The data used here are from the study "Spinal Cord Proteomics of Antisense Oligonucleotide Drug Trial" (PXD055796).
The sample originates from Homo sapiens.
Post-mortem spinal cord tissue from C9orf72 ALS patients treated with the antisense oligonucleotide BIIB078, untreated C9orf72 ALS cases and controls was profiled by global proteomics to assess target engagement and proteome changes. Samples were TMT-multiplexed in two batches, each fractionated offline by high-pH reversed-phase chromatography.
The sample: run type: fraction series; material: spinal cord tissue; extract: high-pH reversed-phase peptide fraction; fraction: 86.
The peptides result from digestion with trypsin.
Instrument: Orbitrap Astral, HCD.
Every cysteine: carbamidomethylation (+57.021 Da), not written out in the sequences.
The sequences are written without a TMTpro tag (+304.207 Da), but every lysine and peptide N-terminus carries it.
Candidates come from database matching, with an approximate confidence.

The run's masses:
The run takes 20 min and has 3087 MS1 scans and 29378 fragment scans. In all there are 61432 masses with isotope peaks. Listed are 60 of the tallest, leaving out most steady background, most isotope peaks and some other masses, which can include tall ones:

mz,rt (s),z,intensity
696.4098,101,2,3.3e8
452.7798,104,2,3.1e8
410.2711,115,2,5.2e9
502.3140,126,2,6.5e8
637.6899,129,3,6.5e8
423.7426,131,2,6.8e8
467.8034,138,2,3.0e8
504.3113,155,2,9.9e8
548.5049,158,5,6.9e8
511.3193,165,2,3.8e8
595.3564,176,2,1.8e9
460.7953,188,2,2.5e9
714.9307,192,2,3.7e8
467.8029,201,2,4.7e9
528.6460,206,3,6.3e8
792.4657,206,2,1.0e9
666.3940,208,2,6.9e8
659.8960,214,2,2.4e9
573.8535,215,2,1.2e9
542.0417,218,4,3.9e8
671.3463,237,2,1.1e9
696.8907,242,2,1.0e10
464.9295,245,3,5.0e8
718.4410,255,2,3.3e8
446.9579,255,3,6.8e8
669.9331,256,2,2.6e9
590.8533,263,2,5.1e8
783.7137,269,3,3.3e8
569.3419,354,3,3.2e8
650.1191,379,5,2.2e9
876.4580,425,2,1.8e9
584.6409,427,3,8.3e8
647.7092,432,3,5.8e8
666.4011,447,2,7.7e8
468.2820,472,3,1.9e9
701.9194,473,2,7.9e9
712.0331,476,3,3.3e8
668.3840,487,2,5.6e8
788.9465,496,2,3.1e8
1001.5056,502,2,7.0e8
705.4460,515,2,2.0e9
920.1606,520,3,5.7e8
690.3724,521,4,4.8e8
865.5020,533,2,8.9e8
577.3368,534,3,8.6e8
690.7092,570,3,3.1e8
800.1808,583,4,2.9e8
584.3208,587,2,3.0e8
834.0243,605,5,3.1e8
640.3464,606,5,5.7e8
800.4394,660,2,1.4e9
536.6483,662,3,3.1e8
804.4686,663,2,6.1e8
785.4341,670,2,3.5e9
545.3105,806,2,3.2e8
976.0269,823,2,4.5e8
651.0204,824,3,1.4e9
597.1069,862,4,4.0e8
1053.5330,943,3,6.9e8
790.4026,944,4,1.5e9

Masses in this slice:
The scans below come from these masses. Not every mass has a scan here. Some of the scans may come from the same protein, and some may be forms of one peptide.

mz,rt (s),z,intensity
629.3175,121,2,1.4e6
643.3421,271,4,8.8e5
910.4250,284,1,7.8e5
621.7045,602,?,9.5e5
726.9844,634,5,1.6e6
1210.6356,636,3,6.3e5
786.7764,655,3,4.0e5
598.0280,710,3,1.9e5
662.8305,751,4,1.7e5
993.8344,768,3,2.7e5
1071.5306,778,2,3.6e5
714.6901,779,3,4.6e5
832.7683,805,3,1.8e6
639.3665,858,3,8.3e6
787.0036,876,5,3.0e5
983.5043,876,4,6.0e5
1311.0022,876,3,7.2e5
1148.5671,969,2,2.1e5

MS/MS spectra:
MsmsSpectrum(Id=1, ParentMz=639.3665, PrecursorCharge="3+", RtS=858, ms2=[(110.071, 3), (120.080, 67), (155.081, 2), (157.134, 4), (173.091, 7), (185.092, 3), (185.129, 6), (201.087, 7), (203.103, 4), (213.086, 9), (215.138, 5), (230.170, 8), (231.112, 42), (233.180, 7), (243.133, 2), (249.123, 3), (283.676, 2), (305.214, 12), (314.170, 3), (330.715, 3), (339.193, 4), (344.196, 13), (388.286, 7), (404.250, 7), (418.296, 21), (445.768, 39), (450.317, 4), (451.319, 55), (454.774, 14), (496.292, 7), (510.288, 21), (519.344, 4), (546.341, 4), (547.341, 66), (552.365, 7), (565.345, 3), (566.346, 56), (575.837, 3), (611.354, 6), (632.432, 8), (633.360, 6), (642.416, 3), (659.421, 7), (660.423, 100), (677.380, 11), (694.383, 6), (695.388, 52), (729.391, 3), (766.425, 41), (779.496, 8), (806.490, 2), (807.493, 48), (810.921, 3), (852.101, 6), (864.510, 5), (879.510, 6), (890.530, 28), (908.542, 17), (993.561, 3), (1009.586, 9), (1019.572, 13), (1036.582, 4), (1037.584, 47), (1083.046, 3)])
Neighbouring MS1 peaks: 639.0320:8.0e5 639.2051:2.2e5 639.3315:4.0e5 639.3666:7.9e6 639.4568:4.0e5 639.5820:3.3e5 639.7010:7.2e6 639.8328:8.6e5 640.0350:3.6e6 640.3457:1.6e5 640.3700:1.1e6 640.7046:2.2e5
Likeliest peptide: LELFTELAEDK (confidence 99%)
Fragment matches:
120.080	imm. F
157.134	LA-CO internal
173.091	AE-CO internal
185.129	LA internal
201.087	AE internal
215.138	EL-CO internal
231.112	FT-H2O internal
243.133	EL internal
249.123	FT internal
283.676	y2²⁺
305.214	whole tag
314.170	ELA internal
339.193	y3-H2O²⁺
418.296	b1
451.319	y1
519.344	a2
547.341	b2
566.346	y2
632.432	a3
633.360	prec-H2O³⁺
642.416	b3-H2O
660.423	b3
677.380	y3-H2O
695.388	y3
766.425	y4
779.496	a4
807.493	b4
879.510	y5
890.530	b5-H2O
908.542	b5
1009.586	a6
1019.572	b6-H2O
1037.584	b6

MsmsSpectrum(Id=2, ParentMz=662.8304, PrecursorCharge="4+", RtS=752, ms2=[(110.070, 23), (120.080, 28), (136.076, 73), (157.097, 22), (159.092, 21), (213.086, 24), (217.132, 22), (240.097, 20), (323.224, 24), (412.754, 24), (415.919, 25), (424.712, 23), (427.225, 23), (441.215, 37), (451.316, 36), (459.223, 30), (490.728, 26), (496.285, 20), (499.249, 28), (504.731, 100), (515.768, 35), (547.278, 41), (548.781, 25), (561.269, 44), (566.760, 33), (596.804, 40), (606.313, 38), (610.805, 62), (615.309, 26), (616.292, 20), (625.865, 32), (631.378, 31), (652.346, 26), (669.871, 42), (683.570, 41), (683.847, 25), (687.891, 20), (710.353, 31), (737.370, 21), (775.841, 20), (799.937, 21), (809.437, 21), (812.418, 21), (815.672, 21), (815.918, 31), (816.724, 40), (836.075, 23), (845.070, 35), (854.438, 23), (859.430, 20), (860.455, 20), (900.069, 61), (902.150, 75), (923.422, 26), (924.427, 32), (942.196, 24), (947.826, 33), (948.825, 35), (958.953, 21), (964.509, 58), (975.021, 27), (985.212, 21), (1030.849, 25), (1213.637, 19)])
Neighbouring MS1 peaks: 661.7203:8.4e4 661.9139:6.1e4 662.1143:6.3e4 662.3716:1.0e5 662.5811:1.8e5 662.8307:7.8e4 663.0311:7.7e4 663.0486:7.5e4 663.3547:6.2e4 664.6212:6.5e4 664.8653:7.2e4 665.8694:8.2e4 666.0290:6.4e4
Likeliest peptide: none found

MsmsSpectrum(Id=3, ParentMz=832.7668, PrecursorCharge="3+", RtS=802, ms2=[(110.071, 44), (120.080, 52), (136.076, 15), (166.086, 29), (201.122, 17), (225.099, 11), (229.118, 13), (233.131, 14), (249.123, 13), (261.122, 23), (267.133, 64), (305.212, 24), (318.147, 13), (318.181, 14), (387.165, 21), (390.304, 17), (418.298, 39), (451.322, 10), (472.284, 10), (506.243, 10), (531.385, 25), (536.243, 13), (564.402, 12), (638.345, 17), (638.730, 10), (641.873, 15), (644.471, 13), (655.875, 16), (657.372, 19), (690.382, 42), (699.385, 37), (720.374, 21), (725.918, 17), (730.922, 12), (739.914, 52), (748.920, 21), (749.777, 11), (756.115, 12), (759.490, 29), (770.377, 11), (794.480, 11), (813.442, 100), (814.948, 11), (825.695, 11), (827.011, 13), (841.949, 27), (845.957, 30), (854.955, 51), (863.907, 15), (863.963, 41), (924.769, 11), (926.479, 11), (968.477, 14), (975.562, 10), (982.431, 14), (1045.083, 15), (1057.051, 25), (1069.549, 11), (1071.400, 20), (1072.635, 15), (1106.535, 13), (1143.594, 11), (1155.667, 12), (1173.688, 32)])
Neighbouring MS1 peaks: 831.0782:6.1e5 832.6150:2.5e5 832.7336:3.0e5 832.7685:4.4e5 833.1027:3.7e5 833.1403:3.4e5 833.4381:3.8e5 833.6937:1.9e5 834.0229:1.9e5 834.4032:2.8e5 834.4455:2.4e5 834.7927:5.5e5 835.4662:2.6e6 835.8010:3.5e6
Likeliest peptide: ILLDQGQTHSVETPYGSVTF (confidence 99%)
Fragment matches:
110.071	imm. H
120.080	imm. F
136.076	imm. Y
166.086	y1
201.122	VT internal
225.099	HS internal
229.118	LD internal
249.123	y2-H2O
261.122	PY internal
267.133	y2
305.212	whole tag
390.304	a1
418.298	b1
531.385	b2
644.471	b3
655.875	b9²⁺
690.382	b10-H2O²⁺
699.385	b10²⁺
739.914	b11-H2O²⁺
748.920	b11²⁺
759.490	b4
770.377	y7
813.442	b12²⁺
854.955	b13-H2O²⁺
863.963	b13²⁺
1057.051	b17-H2O²⁺
1072.635	b7
1155.667	b8-H2O
1173.688	b8

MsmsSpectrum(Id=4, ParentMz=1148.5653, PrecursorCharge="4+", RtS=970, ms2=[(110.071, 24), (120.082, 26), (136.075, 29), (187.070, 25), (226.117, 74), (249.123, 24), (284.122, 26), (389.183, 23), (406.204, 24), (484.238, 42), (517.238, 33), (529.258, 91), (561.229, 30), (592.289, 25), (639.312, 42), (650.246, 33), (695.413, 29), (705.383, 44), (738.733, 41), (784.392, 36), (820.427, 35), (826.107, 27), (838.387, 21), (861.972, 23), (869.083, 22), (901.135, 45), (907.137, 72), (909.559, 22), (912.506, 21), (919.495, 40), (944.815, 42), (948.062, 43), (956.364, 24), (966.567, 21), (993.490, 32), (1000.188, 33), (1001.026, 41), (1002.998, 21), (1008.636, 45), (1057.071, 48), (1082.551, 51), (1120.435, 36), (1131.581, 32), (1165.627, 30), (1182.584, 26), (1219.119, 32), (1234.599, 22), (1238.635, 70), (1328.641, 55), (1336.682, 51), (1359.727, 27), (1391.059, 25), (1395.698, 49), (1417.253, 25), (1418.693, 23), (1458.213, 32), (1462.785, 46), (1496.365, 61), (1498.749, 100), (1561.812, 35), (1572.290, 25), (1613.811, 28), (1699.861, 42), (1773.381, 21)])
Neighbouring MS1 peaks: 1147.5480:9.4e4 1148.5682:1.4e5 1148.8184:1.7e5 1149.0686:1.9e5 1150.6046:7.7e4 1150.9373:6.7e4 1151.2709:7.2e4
Likeliest peptide: KDPEERPTFEYLQSFLEDYFTATEPQYQPGENL picked at isotope +1 (confidence 85%)
Fragment matches:
120.082	imm. F
136.075	imm. Y
284.122	PGE internal
389.183	PQY internal
517.238	PQYQ internal
529.258	y5
639.312	y6-H2O
705.383	b12³⁺
826.107	b15³⁺
919.495	b10²⁺
1001.026	b11²⁺
1182.584	b24³⁺
1238.635	b15²⁺
1359.727	b17²⁺
1498.749	b19²⁺
1572.290	b20²⁺
1613.811	b21-H2O²⁺
1699.861	b23-H2O²⁺
1773.381	b24²⁺

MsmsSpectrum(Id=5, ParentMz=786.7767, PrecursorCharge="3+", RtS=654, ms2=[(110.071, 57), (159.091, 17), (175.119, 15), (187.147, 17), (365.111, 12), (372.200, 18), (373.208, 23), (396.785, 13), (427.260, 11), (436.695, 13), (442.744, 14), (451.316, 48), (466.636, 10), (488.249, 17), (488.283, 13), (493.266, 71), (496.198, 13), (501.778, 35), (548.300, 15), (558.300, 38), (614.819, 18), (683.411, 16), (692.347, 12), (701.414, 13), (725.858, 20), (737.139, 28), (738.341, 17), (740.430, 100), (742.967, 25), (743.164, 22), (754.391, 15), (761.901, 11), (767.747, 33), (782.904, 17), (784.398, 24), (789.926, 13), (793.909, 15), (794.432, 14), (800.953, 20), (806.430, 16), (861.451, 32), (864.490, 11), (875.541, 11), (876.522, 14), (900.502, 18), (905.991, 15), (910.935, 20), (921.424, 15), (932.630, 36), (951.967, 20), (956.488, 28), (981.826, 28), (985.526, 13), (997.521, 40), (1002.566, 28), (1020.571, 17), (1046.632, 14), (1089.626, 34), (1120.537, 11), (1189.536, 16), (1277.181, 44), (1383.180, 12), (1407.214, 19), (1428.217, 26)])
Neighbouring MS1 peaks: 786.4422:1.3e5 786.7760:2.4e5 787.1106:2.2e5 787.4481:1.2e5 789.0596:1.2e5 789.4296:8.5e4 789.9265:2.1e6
Likeliest peptide: QDR(cit)TLTIVDTGIGMTK (confidence 35%)
Fragment matches:
427.260	y5²⁺
451.316	y1
501.778	b6-H2O²⁺
548.300	b2
683.411	y3
740.430	y4
800.953	b12-H2O²⁺
806.430	b4
1002.566	b6-H2O
1020.571	b6

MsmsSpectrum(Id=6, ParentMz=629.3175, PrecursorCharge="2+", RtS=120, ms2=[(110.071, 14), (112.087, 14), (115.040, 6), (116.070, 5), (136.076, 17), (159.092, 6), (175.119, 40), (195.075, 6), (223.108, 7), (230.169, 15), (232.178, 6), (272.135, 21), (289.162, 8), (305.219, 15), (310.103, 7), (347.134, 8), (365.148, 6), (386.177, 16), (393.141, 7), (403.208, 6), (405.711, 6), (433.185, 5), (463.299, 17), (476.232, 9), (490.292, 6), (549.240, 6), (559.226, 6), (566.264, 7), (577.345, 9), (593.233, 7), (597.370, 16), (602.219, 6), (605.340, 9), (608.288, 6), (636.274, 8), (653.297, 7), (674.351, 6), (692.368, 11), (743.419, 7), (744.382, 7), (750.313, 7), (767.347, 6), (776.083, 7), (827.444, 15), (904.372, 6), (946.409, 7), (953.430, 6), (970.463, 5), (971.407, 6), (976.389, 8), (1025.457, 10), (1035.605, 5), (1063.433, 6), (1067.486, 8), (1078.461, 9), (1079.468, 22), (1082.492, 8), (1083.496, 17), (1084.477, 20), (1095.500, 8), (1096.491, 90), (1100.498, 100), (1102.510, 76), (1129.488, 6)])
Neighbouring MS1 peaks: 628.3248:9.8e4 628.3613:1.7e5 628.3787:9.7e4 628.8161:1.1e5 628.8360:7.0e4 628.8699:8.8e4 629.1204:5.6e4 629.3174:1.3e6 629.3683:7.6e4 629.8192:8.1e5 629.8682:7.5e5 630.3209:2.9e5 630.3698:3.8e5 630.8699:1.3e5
Likeliest peptide: WNSYNNR (confidence 99%)
Fragment matches:
112.087	imm. R-NH3
136.076	imm. Y
159.092	imm. W
175.119	y1
272.135	y2-NH3
289.162	y2
347.134	NSY-H2O internal
365.148	NSY internal
386.177	y3-NH3
403.208	y3
463.299	a1
549.240	y4-NH3
566.264	y4
577.345	a2
605.340	b2
636.274	y5-NH3
653.297	y5
674.351	b3-H2O
692.368	b3
750.313	y6-NH3
767.347	y6

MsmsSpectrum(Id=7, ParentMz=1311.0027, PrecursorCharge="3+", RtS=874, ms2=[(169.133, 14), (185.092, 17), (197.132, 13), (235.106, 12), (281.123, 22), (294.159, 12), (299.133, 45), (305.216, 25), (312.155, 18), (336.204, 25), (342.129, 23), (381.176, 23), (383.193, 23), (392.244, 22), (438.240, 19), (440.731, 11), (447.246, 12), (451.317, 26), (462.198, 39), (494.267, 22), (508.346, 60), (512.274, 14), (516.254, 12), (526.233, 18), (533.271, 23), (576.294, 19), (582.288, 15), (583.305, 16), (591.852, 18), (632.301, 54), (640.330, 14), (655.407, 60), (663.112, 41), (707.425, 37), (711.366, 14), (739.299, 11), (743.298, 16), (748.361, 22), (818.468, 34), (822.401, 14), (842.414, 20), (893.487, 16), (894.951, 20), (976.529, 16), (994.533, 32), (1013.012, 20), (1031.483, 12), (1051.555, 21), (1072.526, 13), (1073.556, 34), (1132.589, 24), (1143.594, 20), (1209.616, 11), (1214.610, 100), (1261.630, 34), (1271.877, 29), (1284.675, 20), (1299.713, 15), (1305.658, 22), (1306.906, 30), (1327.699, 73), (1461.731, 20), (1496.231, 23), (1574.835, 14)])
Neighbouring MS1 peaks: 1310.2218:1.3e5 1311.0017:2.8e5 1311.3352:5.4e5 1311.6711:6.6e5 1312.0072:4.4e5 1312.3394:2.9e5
Likeliest peptide: SLTTGETGYIPSNYVAPVDSIQAEEWYFGK (confidence 90%)
Fragment matches:
281.123	PSN-H2O internal
299.133	PSN internal
312.155	PVD internal
383.193	APVD internal
392.244	b1
451.317	y1
462.198	PSNY internal
494.267	y5-NH3²⁺
632.301	PSNYVA internal
640.330	PVDSIQ internal
655.407	y3
707.425	b4
818.468	y4
893.487	b6
976.529	b7-H2O
994.533	b7
1051.555	b8
1214.610	b9
1299.713	a10
1327.699	b10
1461.731	y9

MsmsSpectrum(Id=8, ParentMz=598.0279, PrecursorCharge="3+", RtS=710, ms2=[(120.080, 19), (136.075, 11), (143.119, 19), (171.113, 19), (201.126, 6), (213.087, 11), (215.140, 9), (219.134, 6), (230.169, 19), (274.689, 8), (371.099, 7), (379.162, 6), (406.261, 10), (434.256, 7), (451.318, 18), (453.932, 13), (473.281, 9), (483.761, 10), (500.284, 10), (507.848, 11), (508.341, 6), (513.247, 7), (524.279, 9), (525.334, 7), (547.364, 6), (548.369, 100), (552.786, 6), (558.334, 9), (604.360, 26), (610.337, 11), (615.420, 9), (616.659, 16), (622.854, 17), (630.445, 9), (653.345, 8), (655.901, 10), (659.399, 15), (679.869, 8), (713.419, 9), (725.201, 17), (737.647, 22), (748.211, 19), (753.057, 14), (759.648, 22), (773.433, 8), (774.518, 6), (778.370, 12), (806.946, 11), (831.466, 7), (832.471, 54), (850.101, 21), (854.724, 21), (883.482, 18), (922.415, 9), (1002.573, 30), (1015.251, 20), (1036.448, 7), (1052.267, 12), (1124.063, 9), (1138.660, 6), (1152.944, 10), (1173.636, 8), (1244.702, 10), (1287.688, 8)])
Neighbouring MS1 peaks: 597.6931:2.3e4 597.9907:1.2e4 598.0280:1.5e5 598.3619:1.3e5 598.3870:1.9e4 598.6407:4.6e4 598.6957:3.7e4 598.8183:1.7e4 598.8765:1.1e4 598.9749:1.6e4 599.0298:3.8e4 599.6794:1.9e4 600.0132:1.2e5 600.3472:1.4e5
Likeliest peptide: ELGLDLGLEPK (confidence 99%)
Fragment matches:
274.689	y2²⁺
406.261	a1
434.256	b1
451.318	y1
548.369	y2
604.360	b3
659.399	y3-H2O
832.471	b5
1002.573	b7
1244.702	b9

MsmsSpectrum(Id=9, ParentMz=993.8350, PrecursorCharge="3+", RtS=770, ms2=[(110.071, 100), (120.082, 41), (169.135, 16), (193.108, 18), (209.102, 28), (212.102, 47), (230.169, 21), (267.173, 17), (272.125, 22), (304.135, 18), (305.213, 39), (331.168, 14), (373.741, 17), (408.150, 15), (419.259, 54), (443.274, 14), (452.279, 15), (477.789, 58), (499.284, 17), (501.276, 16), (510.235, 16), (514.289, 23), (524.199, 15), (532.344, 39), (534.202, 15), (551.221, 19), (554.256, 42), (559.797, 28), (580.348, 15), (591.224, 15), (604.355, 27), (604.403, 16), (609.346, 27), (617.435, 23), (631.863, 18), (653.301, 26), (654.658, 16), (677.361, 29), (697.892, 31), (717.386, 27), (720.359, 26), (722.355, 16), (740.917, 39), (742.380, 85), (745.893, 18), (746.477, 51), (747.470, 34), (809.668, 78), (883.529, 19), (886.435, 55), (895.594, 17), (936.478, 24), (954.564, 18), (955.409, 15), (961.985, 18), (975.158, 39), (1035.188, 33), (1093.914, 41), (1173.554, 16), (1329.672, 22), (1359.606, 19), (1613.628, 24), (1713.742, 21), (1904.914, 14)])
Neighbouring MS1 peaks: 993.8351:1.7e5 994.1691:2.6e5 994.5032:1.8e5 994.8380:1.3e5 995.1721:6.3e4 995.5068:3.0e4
Likeliest peptide: NIITHAPNLDNIELYWN(deam)SYNNR (confidence 60%); alternatively NIITHAPN(deam)LDNIELYWNSYNNR (confidence 10%)
Positional isomers that this scan does not fully resolve.
Fragment matches (first sequence):
110.071	imm. H
305.213	whole tag
419.259	b1
477.789	b6²⁺
532.344	b2
554.256	PNLDN internal
617.435	a3
653.301	y5
745.893	b11-NH3²⁺
746.477	b4
883.529	b5
954.564	b6
1359.606	y10

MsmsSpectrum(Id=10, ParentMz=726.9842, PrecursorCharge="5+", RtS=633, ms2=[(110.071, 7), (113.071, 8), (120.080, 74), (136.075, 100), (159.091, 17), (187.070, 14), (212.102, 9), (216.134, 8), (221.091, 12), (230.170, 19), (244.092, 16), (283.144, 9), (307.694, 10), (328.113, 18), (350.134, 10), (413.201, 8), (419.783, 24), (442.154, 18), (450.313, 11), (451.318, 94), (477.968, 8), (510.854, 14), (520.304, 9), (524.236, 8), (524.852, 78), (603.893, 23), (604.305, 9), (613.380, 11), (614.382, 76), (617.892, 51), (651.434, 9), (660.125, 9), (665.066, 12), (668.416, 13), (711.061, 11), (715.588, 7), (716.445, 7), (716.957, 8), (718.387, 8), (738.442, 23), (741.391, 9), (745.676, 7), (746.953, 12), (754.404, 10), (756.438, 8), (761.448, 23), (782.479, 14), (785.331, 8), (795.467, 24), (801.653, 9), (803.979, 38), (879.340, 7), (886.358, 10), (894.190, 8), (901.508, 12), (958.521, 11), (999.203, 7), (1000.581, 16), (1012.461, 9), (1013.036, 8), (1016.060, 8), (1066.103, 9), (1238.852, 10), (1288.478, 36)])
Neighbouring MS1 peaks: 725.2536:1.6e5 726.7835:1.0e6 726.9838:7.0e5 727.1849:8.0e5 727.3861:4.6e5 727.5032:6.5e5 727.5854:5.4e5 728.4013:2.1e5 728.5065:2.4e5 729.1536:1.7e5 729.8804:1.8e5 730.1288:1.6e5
Likeliest peptide: TKPIWTRN(deam)PDDITNEEYGEFYK picked at isotope +1 (confidence 80%)
Fragment matches:
120.080	imm. F
136.075	imm. Y
159.091	imm. W
187.070	GE internal
221.091	YG internal
244.092	NE internal
307.694	y2²⁺
328.113	N(deam)PD internal
350.134	EYG internal
419.783	b2²⁺
451.318	y1
524.852	b4²⁺
614.382	y2
617.892	b5²⁺
668.416	b6²⁺
761.448	y3
795.467	b8-NH3²⁺
803.979	b8²⁺
901.508	b10-NH3²⁺
958.521	b11-H2O²⁺

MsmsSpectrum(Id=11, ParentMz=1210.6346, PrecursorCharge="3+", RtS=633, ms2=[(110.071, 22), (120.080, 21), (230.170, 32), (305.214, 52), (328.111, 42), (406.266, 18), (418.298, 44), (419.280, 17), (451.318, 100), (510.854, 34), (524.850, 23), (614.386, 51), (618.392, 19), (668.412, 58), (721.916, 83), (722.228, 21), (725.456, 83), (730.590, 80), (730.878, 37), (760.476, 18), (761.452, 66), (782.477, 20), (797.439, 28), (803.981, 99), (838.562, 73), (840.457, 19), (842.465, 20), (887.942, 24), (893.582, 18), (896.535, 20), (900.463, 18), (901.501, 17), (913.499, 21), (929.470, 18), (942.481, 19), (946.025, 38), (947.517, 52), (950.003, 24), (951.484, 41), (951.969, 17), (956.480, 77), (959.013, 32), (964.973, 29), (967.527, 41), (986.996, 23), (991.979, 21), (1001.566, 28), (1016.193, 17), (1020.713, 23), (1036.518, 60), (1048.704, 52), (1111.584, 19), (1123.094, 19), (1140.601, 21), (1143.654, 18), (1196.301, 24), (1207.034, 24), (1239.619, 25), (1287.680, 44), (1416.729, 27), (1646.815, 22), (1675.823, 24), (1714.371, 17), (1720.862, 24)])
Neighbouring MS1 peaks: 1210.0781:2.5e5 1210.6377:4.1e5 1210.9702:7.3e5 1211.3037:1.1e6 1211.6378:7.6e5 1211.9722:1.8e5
Likeliest peptide: TKPIWTR(cit)NPDDITNEEYGEFYK (confidence 75%); alternatively TKPIWTRN(deam)PDDITNEEYGEFYK (confidence 10%)
Positional isomers that this scan does not fully resolve.
Fragment matches (first sequence):
120.080	imm. F
305.214	whole tag
328.111	PDD internal
406.266	b1
451.318	y1
524.850	b4²⁺
614.386	y2
668.412	b6²⁺
761.452	y3
803.981	b8²⁺
838.562	b2
901.501	b10-NH3²⁺
947.517	y5
959.013	b11-NH3²⁺
967.527	b11²⁺
1048.704	b4
1123.094	b14-NH3²⁺
1239.619	y7

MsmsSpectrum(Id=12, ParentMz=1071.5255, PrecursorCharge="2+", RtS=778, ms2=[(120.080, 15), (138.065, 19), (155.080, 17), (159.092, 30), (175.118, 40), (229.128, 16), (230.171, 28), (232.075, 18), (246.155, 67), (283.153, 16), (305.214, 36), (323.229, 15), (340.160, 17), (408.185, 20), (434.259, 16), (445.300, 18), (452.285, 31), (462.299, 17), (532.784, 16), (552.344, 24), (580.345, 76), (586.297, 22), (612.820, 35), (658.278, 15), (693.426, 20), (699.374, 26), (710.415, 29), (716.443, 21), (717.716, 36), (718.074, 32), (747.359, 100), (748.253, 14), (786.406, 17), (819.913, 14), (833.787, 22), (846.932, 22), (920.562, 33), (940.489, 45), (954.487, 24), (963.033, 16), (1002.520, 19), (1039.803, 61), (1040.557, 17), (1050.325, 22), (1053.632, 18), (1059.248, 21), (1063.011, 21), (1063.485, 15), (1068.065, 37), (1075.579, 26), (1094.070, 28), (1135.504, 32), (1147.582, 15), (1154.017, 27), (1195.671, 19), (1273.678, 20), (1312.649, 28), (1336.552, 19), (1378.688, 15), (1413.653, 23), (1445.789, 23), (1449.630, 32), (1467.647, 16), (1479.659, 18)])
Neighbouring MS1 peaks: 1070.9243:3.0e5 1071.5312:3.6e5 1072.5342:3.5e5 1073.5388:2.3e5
Likeliest peptide: FQILNSSEGDWWEAR (confidence 90%)
Fragment matches:
120.080	imm. F
159.092	imm. W
175.118	y1
229.128	y2-NH3
246.155	y2
305.214	whole tag
452.285	b1
552.344	a2
580.345	b2
693.426	b3
747.359	y5
920.562	b5
1063.011	prec-NH3²⁺
1336.552	y11
1378.688	b10-NH3
1449.630	y12

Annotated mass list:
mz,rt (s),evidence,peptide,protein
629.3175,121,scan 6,WNSYNNR,NDRG2
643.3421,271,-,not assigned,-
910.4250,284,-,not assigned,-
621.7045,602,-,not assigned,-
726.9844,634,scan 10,TKPIWTRN(deam)PDDITNEEYGEFYK picked at isotope +1 (uncertain),"HSP90AA1, if the peptide is right"
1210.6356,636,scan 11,TKPIWTR(cit)NPDDITNEEYGEFYK (site uncertain),HSP90AA1
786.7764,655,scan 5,QDR(cit)TLTIVDTGIGMTK (only a guess),"HSP90AA1 (or a close relative), if the peptide is right"
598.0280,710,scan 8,ELGLDLGLEPK,MTDH
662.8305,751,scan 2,not assigned,-
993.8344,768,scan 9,NIITHAPNLDNIELYWN(deam)SYNNR (uncertain),"NDRG2, if the peptide is right"
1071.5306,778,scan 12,FQILNSSEGDWWEAR,FYN
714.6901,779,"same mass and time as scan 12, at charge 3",FQILNSSEGDWWEAR,FYN
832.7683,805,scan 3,ILLDQGQTHSVETPYGSVTF,NDRG2
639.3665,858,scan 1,LELFTELAEDK,HSP90AA1
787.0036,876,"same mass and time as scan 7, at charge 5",SLTTGETGYIPSNYVAPVDSIQAEEWYFGK,FYN
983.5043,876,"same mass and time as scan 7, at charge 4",SLTTGETGYIPSNYVAPVDSIQAEEWYFGK,FYN
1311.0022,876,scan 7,SLTTGETGYIPSNYVAPVDSIQAEEWYFGK,FYN
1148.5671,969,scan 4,KDPEERPTFEYLQSFLEDYFTATEPQYQPGENL picked at isotope +1,FYN

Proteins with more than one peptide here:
- Scans 1 and 11: 2 peptides of Heat shock protein HSP 90-alpha (HSP90AA1, P07900). These scans cover residues 293-314 and 421-431 of its 732 residues. Scans 5 and 10 may belong here too.
- Scans 3 and 6: 2 peptides of Protein NDRG2 (NDRG2, Q9UN36). These scans cover residues 33-52 and 234-240 of its 371 residues. Scan 9 may belong here too.
- Scans 4, 7 and 12: 3 peptides of Tyrosine-protein kinase Fyn (FYN, P06241). These scans cover residues 109-153 and 505-537 of its 537 residues.